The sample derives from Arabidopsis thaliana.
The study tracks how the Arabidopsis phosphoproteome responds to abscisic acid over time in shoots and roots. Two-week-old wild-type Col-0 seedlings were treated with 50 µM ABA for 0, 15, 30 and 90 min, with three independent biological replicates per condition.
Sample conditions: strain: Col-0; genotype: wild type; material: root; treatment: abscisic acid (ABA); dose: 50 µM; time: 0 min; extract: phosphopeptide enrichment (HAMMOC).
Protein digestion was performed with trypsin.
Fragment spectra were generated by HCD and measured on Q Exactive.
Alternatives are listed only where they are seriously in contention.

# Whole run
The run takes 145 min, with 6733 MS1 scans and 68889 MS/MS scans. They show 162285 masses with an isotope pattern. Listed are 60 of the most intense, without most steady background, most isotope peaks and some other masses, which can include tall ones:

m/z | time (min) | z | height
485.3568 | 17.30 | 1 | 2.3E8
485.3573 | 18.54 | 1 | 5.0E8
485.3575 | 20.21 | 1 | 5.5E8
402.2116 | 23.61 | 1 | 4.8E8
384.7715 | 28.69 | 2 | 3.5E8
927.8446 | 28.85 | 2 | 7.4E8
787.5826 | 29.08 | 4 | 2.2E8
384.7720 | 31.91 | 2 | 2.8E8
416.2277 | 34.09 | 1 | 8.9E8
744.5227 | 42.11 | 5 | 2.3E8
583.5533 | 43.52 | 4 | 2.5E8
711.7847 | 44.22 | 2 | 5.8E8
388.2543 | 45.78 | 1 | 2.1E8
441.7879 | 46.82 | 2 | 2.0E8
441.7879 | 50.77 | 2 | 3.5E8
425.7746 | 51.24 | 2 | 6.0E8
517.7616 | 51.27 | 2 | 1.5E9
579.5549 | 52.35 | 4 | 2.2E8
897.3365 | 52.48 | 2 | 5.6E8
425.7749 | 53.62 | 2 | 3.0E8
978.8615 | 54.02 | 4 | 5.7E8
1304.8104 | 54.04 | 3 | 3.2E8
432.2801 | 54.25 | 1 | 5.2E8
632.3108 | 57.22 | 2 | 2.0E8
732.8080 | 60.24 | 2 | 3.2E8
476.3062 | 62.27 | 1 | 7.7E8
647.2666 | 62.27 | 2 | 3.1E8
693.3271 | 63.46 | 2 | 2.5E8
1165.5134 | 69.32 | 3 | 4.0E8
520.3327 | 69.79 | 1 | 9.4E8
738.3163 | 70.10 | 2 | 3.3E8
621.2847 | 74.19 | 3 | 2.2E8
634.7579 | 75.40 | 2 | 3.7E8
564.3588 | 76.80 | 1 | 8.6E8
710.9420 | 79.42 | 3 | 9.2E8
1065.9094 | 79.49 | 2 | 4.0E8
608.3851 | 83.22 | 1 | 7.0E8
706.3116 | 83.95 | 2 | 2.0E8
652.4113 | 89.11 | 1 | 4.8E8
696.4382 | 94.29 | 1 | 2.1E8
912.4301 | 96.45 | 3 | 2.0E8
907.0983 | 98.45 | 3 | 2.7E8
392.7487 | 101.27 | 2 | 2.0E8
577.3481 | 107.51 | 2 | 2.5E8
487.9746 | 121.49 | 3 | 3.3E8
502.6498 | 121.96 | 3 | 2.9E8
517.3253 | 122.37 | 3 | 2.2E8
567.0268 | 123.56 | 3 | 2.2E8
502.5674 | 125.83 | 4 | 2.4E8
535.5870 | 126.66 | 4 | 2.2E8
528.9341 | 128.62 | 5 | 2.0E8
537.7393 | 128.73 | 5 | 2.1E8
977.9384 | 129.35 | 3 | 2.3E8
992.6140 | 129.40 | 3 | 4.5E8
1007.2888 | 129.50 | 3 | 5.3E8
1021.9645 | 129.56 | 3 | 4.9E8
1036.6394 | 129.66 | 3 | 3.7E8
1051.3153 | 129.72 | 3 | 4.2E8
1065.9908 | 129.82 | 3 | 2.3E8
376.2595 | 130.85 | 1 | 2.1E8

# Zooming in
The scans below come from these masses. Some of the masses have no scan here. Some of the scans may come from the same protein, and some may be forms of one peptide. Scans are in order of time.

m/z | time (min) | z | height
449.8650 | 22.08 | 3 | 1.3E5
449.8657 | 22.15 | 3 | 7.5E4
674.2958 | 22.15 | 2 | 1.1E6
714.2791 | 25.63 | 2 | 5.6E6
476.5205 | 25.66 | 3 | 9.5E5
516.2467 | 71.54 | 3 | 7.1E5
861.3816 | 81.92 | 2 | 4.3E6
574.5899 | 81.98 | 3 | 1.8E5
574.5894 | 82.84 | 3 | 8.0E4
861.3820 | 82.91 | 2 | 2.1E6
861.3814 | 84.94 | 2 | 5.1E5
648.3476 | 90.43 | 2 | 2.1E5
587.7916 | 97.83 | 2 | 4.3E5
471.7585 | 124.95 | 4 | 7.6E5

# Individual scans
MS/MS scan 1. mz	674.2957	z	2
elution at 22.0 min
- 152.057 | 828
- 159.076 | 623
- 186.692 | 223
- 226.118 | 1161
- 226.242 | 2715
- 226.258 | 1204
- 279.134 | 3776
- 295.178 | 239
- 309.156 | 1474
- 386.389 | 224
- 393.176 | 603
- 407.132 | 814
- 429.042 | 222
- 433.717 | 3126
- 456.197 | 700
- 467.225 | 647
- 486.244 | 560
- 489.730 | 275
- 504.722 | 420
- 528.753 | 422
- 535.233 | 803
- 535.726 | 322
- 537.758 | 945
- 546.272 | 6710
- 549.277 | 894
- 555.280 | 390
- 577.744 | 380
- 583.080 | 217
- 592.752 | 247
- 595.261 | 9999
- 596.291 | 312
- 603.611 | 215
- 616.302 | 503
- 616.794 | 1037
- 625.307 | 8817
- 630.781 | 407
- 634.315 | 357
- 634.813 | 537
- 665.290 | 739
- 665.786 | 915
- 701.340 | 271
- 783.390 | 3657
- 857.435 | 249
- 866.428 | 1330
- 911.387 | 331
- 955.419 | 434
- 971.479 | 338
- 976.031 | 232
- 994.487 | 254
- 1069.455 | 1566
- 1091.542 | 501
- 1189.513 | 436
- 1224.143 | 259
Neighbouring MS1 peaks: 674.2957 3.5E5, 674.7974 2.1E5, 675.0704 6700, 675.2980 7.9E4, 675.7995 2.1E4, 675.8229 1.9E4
Best candidate: SAPQT(ph)PHRNPY
Certainty: very high, 99%
Next best: nothing close
From: Receptor-like cytoplasmic kinase 1 (CARK1, Q9LUT0)
Peak assignments: 279.134 y2; 393.176 y3; 549.277 y4; 783.390 y6; 1189.513 y9; 595.261 y9^2; 630.781 y10^2; 159.076 b2; 955.419 b8; 1069.455 b9; 535.233 b9^2; 866.428 y7-H3PO4; 433.717 y7-H3PO4^2; 994.487 y8-H3PO4; 1091.542 y9-H3PO4; 546.272 y9-H3PO4^2; 467.225 b5-H3PO4; 701.340 b7-H3PO4; 857.435 b8-H3PO4; 971.479 b9-H3PO4; 486.244 b9-H3PO4^2; 625.307 prec-H3PO4^2; 665.290 prec-H2O^2; 665.786 prec-NH3^2; 226.118 internal PQ; 407.132 internal PQT(ph)

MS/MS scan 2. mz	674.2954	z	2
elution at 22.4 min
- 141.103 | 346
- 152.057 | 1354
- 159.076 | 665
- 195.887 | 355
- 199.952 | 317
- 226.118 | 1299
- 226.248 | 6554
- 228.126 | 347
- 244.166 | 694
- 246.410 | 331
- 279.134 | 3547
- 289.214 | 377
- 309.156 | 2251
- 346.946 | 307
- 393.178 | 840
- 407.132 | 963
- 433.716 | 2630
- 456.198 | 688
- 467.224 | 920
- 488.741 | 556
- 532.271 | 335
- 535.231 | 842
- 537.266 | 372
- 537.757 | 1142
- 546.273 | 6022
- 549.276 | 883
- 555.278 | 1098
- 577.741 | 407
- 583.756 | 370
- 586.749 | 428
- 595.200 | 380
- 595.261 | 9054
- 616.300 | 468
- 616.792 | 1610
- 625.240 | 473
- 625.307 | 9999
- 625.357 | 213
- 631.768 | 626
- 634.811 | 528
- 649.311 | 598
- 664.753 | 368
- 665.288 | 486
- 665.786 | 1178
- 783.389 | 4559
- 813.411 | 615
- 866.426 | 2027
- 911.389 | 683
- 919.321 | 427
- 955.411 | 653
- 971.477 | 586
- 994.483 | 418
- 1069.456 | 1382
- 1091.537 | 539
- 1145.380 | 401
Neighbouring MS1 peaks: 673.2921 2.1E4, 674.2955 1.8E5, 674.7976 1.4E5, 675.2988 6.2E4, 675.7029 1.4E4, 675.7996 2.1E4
The same precursor as scan 1 and at about the same time. Recurring here: that scan's b8, b9, b9^2, y2, y3, y4, y6 and y9^2.
Best candidate: SAPQT(ph)PHRNPY
Certainty: very high, 99%
Next best: nothing close
From: Receptor-like cytoplasmic kinase 1 (CARK1, Q9LUT0)
Peak assignments: 279.134 y2; 393.178 y3; 549.276 y4; 783.389 y6; 595.261 y9^2; 159.076 b2; 955.411 b8; 1069.456 b9; 535.231 b9^2; 583.756 b10^2; 866.426 y7-H3PO4; 433.716 y7-H3PO4^2; 994.483 y8-H3PO4; 1091.537 y9-H3PO4; 546.273 y9-H3PO4^2; 586.749 y9-NH3^2; 467.224 b5-H3PO4; 971.477 b9-H3PO4; 625.307 prec-H3PO4^2; 665.288 prec-H2O^2; 665.786 prec-NH3^2; 226.118 internal PQ; 407.132 internal PQT(ph)

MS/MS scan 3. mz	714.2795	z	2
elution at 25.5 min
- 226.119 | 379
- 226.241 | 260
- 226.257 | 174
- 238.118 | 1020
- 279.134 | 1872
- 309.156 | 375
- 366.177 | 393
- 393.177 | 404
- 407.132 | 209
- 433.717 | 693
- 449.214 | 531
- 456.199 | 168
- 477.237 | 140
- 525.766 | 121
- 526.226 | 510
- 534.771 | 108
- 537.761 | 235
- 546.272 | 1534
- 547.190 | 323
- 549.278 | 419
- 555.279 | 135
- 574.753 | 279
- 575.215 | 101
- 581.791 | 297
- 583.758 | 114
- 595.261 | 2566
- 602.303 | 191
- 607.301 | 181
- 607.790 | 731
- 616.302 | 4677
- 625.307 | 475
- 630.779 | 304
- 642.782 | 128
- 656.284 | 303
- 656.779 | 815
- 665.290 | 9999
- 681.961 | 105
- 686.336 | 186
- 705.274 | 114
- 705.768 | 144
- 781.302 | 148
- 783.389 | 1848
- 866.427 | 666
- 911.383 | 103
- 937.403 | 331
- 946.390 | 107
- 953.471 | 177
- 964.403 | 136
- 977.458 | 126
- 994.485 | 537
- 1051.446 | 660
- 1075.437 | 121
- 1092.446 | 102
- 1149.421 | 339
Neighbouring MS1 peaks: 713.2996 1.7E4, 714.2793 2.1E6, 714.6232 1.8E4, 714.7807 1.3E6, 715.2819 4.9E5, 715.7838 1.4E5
Relative to scan 1, the neutral mass is about 79.97 Da heavier. Shared peaks include scan 1's y2, y3, y4, y6, y9^2 and y10^2. Moved by the same mass, divided by the ion's charge: scan 1's b9 to 1149.421, b9^2 to 575.215.
Best candidate: S(ph)APQT(ph)PHRNPY
Certainty: very high, 99%
Next best: nothing close
From: Receptor-like cytoplasmic kinase 1 (CARK1, Q9LUT0)
Peak assignments: 279.134 y2; 393.177 y3; 549.278 y4; 686.336 y5; 783.389 y6; 964.403 y7; 595.261 y9^2; 630.779 y10^2; 1149.421 b9; 575.215 b9^2; 866.427 y7-H3PO4; 946.390 y7-H2O; 433.717 y7-H3PO4^2; 994.485 y8-H3PO4; 1075.437 y8-NH3; 546.272 y9-H3PO4^2; 581.791 y10-H3PO4^2; 238.118 b3-H3PO4; 366.177 b4-H3PO4; 547.190 b5-H3PO4; 781.302 b7-H3PO4; 937.403 b8-H3PO4; 1051.446 b9-H3PO4; 526.226 b9-H3PO4^2; 574.753 b10-H3PO4^2; 665.290 prec-H3PO4^2; 705.274 prec-H2O^2; 705.768 prec-NH3^2; 226.119 internal PQ; 407.132 internal PQT(ph)

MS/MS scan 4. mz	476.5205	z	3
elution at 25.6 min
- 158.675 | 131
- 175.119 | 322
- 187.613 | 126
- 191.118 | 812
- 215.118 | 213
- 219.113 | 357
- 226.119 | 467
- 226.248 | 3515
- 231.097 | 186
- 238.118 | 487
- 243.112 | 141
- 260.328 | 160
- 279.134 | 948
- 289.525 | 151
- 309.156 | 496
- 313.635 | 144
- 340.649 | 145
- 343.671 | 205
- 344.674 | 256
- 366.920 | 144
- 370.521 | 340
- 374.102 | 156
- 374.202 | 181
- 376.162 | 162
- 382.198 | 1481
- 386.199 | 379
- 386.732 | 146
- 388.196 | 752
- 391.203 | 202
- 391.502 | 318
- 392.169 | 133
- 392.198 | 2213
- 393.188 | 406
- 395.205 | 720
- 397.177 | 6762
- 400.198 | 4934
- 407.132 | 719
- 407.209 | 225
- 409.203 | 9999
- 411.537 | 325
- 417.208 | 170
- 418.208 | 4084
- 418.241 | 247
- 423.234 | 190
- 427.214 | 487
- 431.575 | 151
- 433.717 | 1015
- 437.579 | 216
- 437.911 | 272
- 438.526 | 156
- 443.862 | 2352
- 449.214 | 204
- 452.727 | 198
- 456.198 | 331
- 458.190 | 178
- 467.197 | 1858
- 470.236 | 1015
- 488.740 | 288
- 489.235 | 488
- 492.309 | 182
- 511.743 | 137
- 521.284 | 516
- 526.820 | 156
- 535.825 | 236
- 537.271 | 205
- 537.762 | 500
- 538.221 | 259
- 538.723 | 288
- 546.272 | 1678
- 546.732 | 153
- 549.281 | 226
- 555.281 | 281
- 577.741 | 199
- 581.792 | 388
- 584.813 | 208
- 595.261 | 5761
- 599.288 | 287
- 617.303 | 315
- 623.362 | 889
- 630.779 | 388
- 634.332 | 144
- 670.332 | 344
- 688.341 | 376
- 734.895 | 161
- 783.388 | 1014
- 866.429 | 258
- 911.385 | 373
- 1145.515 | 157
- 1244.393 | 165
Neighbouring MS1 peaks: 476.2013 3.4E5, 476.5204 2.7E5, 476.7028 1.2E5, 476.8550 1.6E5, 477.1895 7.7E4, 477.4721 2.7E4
The same neutral mass as scan 3, at another charge and at about the same time. Shared peaks include that scan's y2, y4, y6, y9^2 and y10^2.
Best candidate: S(ph)APQT(ph)PHRNPY
Certainty: very high, 99%
Next best: nothing close
From: Receptor-like cytoplasmic kinase 1 (CARK1, Q9LUT0)
Peak assignments: 279.134 y2; 549.281 y4; 343.671 y5^2; 783.388 y6; 392.198 y6^2; 546.732 y8^2; 595.261 y9^2; 397.177 y9^3; 630.779 y10^2; 866.429 y7-H3PO4; 433.717 y7-H3PO4^2; 538.221 y8-NH3^2; 546.272 y9-H3PO4^2; 581.792 y10-H3PO4^2; 238.118 b3-H3PO4; 443.862 prec-H3PO4^3; 407.132 internal PQT(ph); 538.723 y8-NH3^2 13C

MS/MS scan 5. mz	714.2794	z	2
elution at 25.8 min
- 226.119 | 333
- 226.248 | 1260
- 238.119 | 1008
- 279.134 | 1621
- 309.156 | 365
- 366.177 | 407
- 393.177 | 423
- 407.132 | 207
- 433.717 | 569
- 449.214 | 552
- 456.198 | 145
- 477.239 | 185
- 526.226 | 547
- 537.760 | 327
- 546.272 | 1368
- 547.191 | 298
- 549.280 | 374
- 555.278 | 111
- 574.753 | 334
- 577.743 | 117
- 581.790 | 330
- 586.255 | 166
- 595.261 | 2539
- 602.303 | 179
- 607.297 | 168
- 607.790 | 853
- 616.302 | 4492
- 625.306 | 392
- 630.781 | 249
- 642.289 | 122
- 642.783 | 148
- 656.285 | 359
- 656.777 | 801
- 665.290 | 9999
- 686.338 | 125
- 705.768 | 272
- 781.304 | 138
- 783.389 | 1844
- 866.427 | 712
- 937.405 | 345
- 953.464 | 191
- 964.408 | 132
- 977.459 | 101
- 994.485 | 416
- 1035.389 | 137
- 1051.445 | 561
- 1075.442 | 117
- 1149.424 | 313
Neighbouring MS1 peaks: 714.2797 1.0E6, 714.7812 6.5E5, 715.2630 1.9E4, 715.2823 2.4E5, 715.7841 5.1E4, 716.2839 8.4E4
Same precursor as scan 3 and at about the same time. The peaks in common include that scan's y2, y3, y4, y5, y6, y7, y9^2 and y10^2.
Best candidate: S(ph)APQT(ph)PHRNPY
Certainty: very high, 99%
Next best: nothing close
From: Receptor-like cytoplasmic kinase 1 (CARK1, Q9LUT0)
Peak assignments: 279.134 y2; 393.177 y3; 549.280 y4; 686.338 y5; 783.389 y6; 964.408 y7; 595.261 y9^2; 630.781 y10^2; 1035.389 b8; 1149.424 b9; 866.427 y7-H3PO4; 433.717 y7-H3PO4^2; 994.485 y8-H3PO4; 1075.442 y8-NH3; 546.272 y9-H3PO4^2; 586.255 y9-H2O^2; 581.790 y10-H3PO4^2; 238.119 b3-H3PO4; 366.177 b4-H3PO4; 547.191 b5-H3PO4; 781.304 b7-H3PO4; 937.405 b8-H3PO4; 1051.445 b9-H3PO4; 526.226 b9-H3PO4^2; 574.753 b10-H3PO4^2; 665.290 prec-H3PO4^2; 705.768 prec-NH3^2; 226.119 internal PQ; 407.132 internal PQT(ph)

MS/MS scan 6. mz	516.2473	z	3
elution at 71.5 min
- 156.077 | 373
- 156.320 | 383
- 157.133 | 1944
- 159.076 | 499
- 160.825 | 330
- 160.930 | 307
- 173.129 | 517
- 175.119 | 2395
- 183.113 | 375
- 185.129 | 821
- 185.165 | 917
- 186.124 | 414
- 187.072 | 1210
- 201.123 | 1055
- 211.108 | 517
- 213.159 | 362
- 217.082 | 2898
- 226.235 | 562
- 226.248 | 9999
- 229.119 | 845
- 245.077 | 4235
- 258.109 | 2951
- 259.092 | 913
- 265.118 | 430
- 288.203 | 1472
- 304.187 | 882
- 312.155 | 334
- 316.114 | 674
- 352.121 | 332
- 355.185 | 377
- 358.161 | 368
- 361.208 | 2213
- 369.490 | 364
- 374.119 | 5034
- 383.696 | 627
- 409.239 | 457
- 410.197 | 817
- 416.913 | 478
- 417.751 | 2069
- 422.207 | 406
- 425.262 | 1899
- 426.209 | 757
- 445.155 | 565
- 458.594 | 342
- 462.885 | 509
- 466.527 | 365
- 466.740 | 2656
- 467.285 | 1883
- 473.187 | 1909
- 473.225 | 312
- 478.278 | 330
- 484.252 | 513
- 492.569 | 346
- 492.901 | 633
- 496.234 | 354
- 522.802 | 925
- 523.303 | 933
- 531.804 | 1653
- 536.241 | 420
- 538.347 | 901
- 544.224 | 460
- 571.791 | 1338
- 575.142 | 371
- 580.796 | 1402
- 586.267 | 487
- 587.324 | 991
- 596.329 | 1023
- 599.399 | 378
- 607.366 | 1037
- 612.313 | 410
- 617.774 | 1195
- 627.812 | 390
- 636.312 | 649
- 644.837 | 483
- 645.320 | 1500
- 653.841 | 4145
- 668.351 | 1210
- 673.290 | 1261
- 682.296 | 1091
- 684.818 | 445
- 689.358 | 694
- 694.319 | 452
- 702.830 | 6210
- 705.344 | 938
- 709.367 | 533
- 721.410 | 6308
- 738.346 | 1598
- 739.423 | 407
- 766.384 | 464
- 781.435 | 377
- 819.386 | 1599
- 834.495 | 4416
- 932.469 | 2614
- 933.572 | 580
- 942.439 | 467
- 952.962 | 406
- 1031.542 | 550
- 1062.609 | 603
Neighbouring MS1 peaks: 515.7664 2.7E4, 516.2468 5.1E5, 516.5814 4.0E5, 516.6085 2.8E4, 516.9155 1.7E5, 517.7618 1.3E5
Best candidate: AADEEVLNS(ph)LHIR
Certainty: very high, 99%
Next best: nothing close
From: non-specific serine/threonine protein kinase (AT9943_LOCUS4051, A0A7G2DYA2)
Peak assignments: 175.119 y1; 288.203 y2; 425.262 y3; 538.347 y4; 705.344 y5; 819.386 y6; 410.197 y6^2; 932.469 y7; 466.740 y7^2; 1031.542 y8; 580.796 y9^2; 645.320 y10^2; 702.830 y11^2; 738.346 y12^2; 492.569 y12^3; 258.109 b3; 607.366 y5-H3PO4; 304.187 y5-H3PO4^2; 721.410 y6-H3PO4; 361.208 y6-H3PO4^2; 834.495 y7-H3PO4; 417.751 y7-H3PO4^2; 933.572 y8-H3PO4; 467.285 y8-H3PO4^2; 1062.609 y9-H3PO4; 531.804 y9-H3PO4^2; 571.791 y9-H2O^2; 596.329 y10-H3PO4^2; 636.312 y10-H2O^2; 653.841 y11-H3PO4^2; 694.319 y11-NH3^2; 689.358 y12-H3PO4^2; 159.076 internal AD-CO; 185.165 internal VL-CO; 187.072 internal AD; 201.123 internal EV-CO; 211.108 internal EV-H2O; 213.159 internal VL; 217.082 internal DE-CO; 229.119 internal EV; 245.077 internal DE; 259.092 internal EE; 316.114 internal ADE; 358.161 internal EEV; 374.119 internal DEE; 445.155 internal ADEE; 473.187 internal DEEV

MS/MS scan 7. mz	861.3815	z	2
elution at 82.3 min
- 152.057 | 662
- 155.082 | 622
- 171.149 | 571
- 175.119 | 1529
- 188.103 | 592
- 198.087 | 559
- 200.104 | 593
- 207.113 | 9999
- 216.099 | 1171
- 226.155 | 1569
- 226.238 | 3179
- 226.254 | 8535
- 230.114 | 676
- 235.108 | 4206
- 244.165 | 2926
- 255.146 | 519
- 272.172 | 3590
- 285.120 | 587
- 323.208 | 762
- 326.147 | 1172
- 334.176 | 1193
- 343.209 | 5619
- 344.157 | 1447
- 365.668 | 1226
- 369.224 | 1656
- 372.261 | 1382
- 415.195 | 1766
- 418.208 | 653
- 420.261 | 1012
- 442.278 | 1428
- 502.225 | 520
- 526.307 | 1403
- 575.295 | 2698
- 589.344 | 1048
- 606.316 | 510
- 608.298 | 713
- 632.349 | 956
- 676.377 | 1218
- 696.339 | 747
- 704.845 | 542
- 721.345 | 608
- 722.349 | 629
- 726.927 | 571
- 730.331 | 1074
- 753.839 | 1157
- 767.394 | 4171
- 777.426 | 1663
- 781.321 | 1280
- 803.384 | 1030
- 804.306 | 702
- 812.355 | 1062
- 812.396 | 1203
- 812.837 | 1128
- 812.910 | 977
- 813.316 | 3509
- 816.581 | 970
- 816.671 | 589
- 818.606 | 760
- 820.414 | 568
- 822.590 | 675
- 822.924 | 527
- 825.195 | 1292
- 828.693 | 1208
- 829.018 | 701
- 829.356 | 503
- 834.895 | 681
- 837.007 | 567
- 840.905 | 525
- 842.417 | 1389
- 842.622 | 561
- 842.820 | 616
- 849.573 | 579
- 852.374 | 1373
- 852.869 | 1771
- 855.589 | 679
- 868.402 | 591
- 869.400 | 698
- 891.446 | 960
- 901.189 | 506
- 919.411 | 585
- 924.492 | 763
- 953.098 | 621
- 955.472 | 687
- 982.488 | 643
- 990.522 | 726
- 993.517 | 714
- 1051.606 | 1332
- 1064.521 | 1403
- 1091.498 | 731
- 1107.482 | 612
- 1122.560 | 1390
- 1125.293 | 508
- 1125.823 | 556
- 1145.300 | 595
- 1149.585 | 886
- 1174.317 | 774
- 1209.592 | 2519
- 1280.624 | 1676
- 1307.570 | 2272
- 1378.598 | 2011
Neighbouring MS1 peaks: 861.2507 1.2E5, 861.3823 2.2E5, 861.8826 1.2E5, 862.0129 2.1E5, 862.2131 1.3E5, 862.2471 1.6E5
Best candidate: NTQASES(ph)FTSFVAPR
Certainty: very high, 99%
Next best: nothing close
From: non-specific serine/threonine protein kinase (AT9943_LOCUS4051, A0A7G2DYA2)
Peak assignments: 175.119 y1; 272.172 y2; 343.209 y3; 442.278 y4; 589.344 y5; 676.377 y6; 777.426 y7; 924.492 y8; 1091.498 y9; 1307.570 y11; 1378.598 y12; 753.839 y13^2; 216.099 b2; 344.157 b3; 415.195 b4; 502.225 b5; 255.146 y2-NH3; 993.517 y9-H3PO4; 1122.560 y10-H3PO4; 1209.592 y11-H3PO4; 1280.624 y12-H3PO4; 704.845 y13-H3PO4^2; 198.087 b2-H2O; 326.147 b3-H2O; 188.103 a2; 812.396 prec-H3PO4^2; 852.374 prec-H2O^2; 852.869 prec-NH3^2; 334.176 internal SFV

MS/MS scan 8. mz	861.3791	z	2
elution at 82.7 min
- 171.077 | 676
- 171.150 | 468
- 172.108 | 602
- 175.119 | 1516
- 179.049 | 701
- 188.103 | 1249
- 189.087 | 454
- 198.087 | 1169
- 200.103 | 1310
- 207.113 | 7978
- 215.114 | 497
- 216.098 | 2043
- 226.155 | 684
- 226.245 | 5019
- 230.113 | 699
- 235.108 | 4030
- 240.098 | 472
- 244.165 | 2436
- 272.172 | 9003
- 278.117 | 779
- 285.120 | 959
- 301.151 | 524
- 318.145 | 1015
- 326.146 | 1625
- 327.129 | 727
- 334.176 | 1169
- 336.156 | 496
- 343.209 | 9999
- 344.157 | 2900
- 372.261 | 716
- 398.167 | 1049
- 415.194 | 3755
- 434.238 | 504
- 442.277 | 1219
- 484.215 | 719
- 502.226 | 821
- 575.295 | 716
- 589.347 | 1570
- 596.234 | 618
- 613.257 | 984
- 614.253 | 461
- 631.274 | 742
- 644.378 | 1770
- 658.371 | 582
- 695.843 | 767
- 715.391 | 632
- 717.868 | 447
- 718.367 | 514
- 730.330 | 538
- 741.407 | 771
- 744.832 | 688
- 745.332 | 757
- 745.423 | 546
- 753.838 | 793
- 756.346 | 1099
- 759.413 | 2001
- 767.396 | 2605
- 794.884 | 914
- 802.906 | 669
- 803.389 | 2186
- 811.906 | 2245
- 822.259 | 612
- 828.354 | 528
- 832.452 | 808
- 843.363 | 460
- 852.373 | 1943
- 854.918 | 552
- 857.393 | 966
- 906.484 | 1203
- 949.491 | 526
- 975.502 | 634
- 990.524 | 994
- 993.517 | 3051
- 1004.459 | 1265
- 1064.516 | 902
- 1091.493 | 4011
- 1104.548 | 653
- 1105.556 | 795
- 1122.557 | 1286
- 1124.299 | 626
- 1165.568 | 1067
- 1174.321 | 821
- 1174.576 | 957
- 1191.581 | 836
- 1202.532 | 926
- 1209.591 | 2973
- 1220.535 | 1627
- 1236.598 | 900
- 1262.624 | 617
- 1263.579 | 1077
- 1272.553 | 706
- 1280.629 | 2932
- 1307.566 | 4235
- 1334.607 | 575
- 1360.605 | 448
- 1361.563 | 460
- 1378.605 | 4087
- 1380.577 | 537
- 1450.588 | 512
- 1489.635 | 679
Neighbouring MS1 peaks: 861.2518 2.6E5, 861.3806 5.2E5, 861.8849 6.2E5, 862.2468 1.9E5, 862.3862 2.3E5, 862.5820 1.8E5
The same precursor as scan 7 and at about the same time. A modification may sit on another residue here, which would move the fragments between the two sites. The peaks in common include scan 7's y2, y3, y4, y5, y9, y11, y12 and y13^2.
Best candidate: NTQASESFTS(ph)FVAPR
Certainty: very high, 98%
Next best: nothing close
From: non-specific serine/threonine protein kinase (AT9943_LOCUS4051, A0A7G2DYA2)
Peak assignments: 175.119 y1; 272.172 y2; 343.209 y3; 442.277 y4; 589.347 y5; 756.346 y6; 857.393 y7; 1004.459 y8; 1091.493 y9; 1220.535 y10; 1307.566 y11; 1378.605 y12; 753.838 y13^2; 216.098 b2; 344.157 b3; 415.194 b4; 502.226 b5; 631.274 b6; 1450.588 b13; 658.371 y6-H3PO4; 759.413 y7-H3PO4; 906.484 y8-H3PO4; 993.517 y9-H3PO4; 1122.557 y10-H3PO4; 1202.532 y10-H2O; 1209.591 y11-H3PO4; 1280.629 y12-H3PO4; 1360.605 y12-H2O; 1489.635 y13-NH3; 744.832 y13-H2O^2; 198.087 b2-H2O; 326.146 b3-H2O; 327.129 b3-NH3; 398.167 b4-NH3; 484.215 b5-H2O; 613.257 b6-H2O; 188.103 a2; 852.373 prec-H2O^2; 172.108 internal QA-CO; 200.103 internal QA; 207.113 internal SF-CO; 230.113 internal TQ; 235.108 internal SF; 301.151 internal TQA; 318.145 internal SFT-H2O; 336.156 internal SFT; 745.332 y13-H2O^2 13C

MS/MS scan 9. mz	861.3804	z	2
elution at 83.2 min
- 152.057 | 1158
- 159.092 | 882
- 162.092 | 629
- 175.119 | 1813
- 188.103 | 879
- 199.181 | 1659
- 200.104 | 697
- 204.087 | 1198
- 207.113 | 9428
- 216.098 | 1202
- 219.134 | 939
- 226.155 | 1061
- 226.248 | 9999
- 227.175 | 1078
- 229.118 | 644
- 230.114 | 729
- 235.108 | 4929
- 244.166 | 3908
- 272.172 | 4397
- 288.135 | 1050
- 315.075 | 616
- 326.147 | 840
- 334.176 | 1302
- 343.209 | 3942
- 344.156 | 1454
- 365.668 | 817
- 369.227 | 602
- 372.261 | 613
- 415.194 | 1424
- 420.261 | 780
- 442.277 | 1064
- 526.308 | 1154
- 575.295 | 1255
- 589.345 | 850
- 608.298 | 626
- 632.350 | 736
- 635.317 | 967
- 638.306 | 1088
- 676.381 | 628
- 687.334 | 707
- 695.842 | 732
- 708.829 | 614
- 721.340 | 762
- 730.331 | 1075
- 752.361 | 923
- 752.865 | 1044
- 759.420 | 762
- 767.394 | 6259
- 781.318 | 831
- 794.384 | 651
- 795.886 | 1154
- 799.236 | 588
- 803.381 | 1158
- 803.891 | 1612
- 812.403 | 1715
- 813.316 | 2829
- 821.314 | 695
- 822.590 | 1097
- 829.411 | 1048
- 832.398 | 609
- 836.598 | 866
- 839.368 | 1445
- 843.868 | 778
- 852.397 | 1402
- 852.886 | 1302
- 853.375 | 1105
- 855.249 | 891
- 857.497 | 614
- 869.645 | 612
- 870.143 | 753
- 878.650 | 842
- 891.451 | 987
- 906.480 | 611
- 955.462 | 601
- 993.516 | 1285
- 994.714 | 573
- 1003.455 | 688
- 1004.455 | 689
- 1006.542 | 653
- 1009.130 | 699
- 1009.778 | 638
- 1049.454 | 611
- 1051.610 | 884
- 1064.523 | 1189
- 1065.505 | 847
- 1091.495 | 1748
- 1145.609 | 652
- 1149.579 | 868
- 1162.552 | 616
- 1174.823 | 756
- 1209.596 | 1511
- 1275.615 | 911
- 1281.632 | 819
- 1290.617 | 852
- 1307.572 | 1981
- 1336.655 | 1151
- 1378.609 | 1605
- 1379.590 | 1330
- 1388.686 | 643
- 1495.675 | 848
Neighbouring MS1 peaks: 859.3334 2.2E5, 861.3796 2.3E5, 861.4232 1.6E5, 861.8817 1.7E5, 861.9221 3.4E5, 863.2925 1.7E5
Same precursor as scan 7. A modification may sit on another residue here, which would move the fragments between the two sites. Recurring here: that scan's y2, y3, y4, y5, y6, y9, y11 and y12.
Best candidate: NTQASESFT(ph)SFVAPR
Certainty: moderate, 80%
Next best: NTQASESFTS(ph)FVAPR - very low, 15%
From: non-specific serine/threonine protein kinase (AT9943_LOCUS4051, A0A7G2DYA2)
Peak assignments, taking the likeliest candidate: 175.119 y1; 272.172 y2; 343.209 y3; 442.277 y4; 589.345 y5; 676.381 y6; 1004.455 y8; 1091.495 y9; 1307.572 y11; 1378.609 y12; 216.098 b2; 344.156 b3; 415.194 b4; 759.420 y7-H3PO4; 906.480 y8-H3PO4; 993.516 y9-H3PO4; 1209.596 y11-H3PO4; 326.147 b3-H2O; 188.103 a2; 812.403 prec-H3PO4^2; 334.176 internal SFV

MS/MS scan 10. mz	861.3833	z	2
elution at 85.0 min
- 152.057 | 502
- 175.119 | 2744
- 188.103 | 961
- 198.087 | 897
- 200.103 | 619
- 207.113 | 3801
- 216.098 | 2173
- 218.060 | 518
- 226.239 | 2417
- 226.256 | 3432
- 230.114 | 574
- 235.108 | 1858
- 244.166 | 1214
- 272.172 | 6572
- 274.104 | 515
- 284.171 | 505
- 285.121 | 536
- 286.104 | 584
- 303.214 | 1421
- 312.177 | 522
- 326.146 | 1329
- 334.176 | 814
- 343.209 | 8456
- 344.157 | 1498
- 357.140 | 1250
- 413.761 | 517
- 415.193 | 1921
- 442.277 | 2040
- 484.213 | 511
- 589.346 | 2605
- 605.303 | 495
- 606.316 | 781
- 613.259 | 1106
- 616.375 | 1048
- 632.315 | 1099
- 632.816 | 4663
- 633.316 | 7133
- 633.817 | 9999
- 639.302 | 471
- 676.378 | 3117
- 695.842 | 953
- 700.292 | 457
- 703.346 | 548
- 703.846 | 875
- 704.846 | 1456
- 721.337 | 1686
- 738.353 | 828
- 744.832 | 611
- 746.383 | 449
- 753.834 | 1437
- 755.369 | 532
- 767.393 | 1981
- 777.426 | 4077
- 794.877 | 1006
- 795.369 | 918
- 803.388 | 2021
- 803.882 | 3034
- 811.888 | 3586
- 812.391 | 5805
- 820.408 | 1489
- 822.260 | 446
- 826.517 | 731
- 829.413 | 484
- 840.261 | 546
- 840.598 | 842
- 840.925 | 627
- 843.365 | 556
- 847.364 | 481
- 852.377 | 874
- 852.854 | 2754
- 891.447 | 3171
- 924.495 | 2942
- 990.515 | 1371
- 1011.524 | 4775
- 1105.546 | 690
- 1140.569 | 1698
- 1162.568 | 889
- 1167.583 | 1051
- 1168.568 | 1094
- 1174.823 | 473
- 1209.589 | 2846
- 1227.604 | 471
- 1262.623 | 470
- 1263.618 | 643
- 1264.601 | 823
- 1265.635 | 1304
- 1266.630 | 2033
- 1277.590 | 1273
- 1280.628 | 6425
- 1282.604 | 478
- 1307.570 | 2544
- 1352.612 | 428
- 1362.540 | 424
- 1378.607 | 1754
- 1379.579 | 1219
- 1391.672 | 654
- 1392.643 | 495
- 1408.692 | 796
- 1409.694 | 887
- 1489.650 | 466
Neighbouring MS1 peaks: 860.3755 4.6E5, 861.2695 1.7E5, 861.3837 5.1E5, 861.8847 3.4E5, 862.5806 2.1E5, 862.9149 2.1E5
The same precursor as scan 7, but 3 min later. A modification may sit on another residue here, which would move the fragments between the two sites. Recurring here: that scan's y4, y5, y6, y7, y8, y11, y12 and y13^2.
Best candidate: NTQAS(ph)ESFTSFVAPR
Certainty: very high, 99%
Next best: nothing close
From: non-specific serine/threonine protein kinase (AT9943_LOCUS4051, A0A7G2DYA2)
Peak assignments: 175.119 y1; 272.172 y2; 343.209 y3; 442.277 y4; 589.346 y5; 676.378 y6; 777.426 y7; 924.495 y8; 1011.524 y9; 1140.569 y10; 1307.570 y11; 1378.607 y12; 753.834 y13^2; 216.098 b2; 344.157 b3; 415.193 b4; 1209.589 y11-H3PO4; 605.303 y11-H3PO4^2; 1280.628 y12-H3PO4; 1408.692 y13-H3PO4; 704.846 y13-H3PO4^2; 744.832 y13-H2O^2; 755.369 y14-H3PO4^2; 198.087 b2-H2O; 326.146 b3-H2O; 484.213 b5-H3PO4; 613.259 b6-H3PO4; 700.292 b7-H3PO4; 847.364 b8-H3PO4; 1352.612 b13-H3PO4; 188.103 a2; 812.391 prec-H3PO4^2; 852.377 prec-H2O^2; 200.103 internal QA; 207.113 internal SF-CO; 230.114 internal TQ; 235.108 internal SF; 334.176 internal SFV; 1409.694 y13-H3PO4 13C

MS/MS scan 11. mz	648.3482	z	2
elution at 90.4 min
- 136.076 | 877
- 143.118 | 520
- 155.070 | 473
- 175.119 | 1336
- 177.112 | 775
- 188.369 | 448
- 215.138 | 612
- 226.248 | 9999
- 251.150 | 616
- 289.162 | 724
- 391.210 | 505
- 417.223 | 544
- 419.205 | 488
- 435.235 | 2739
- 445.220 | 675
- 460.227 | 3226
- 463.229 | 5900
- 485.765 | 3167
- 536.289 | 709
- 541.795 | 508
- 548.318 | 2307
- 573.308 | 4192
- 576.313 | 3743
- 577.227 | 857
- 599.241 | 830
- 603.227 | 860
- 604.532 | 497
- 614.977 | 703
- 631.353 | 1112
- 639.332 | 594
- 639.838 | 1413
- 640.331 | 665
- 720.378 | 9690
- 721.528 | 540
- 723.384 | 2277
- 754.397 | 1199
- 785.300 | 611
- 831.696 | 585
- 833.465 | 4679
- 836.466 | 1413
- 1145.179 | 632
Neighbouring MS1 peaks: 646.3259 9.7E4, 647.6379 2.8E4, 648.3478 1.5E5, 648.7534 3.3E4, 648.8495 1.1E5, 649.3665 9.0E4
Best candidate: (pyro)-QLTHLFLGNNR
Certainty: very high, 99%
Next best: nothing close
From: a variant or close relative of non-specific serine/threonine protein kinase (AT9943_LOCUS4051, A0A7G2DYA2)
Peak assignments: 175.119 y1; 289.162 y2; 460.227 y4; 573.308 y5; 720.378 y6; 833.465 y7; 485.765 y8^2; 536.289 y9^2; 463.229 b4; 576.313 b5; 723.384 b6; 836.466 b7; 445.220 b4-H2O; 435.235 a4; 548.318 a5; 639.332 prec-H2O^2; 639.838 prec-NH3^2; 215.138 internal LT; 251.150 internal HL

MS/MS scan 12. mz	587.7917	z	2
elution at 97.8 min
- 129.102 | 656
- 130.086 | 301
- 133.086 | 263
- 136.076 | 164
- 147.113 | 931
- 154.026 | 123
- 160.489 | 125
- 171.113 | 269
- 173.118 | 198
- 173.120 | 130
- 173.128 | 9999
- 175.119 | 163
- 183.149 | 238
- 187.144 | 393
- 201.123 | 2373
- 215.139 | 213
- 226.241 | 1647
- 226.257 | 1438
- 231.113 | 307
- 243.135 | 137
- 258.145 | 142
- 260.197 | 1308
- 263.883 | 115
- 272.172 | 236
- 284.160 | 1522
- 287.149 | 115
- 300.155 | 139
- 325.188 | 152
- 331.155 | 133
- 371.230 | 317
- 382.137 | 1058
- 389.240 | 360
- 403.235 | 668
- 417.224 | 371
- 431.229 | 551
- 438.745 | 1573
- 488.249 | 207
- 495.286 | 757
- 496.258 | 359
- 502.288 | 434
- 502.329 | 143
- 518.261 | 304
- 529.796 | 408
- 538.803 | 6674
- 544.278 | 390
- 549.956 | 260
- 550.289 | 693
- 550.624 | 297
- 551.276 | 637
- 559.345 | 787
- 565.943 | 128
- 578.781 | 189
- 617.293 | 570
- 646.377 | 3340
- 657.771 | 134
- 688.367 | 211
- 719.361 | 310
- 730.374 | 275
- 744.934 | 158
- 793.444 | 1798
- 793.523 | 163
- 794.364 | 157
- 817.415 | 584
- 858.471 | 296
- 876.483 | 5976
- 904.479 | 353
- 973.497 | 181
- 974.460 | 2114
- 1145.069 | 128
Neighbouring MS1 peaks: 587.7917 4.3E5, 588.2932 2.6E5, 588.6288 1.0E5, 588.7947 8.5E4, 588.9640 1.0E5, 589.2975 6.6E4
Best candidate: SIT(ph)FSGLELK
Certainty: very high, 99%
Next best: nothing close
From: ATP-dependent DNA helicase Q-like 2 (RECQL2, Q9FT73)
Peak assignments: 147.113 y1; 260.197 y2; 389.240 y3; 502.329 y4; 559.345 y5; 646.377 y6; 793.444 y7; 974.460 y8; 544.278 y9^2; 201.123 b2; 382.137 b3; 129.102 y1-H2O; 130.086 y1-NH3; 371.230 y3-H2O; 876.483 y8-H3PO4; 438.745 y8-H3PO4^2; 495.286 y9-H3PO4^2; 284.160 b3-H3PO4; 431.229 b4-H3PO4; 518.261 b5-H3PO4; 688.367 b7-H3PO4; 817.415 b8-H3PO4; 173.128 a2; 538.803 prec-H3PO4^2; 578.781 prec-H2O^2; 171.113 internal GL; 215.139 internal LE-CO; 243.135 internal LE; 258.145 internal SGL; 300.155 internal GLE

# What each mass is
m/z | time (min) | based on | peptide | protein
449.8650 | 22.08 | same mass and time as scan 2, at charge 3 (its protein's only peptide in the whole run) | SAPQT(ph)PHRNPY | CARK1 (rests on one peptide)
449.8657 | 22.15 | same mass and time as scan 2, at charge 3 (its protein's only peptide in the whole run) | SAPQT(ph)PHRNPY | CARK1 (rests on one peptide)
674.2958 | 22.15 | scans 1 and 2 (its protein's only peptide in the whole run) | SAPQT(ph)PHRNPY | CARK1 (rests on one peptide)
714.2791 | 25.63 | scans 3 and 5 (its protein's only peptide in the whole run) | S(ph)APQT(ph)PHRNPY | CARK1 (rests on one peptide)
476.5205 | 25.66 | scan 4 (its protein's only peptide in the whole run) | S(ph)APQT(ph)PHRNPY | CARK1 (rests on one peptide)
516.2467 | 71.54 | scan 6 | AADEEVLNS(ph)LHIR | non-specific serine/threonine protein kinase (A0A7G2DYA2)
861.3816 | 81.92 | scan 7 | NTQASES(ph)FTSFVAPR | non-specific serine/threonine protein kinase (A0A7G2DYA2)
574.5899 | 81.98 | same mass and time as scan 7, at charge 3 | NTQASES(ph)FTSFVAPR | non-specific serine/threonine protein kinase (A0A7G2DYA2)
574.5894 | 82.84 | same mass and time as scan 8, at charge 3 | NTQASESFTS(ph)FVAPR | non-specific serine/threonine protein kinase (A0A7G2DYA2)
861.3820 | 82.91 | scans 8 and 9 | NTQASESFTS(ph)FVAPR | non-specific serine/threonine protein kinase (A0A7G2DYA2)
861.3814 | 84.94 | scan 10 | NTQAS(ph)ESFTSFVAPR | non-specific serine/threonine protein kinase (A0A7G2DYA2)
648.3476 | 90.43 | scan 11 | (pyro)-QLTHLFLGNNR | a variant or close relative of non-specific serine/threonine protein kinase (A0A7G2DYA2)
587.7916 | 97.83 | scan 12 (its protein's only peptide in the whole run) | SIT(ph)FSGLELK | RECQL2 (rests on one peptide)
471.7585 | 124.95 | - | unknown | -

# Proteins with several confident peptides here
- Scans 6, 7, 8, 9, 10 and 11: 3 peptides of non-specific serine/threonine protein kinase (AT9943_LOCUS4051, A0A7G2DYA2) or of its close relatives.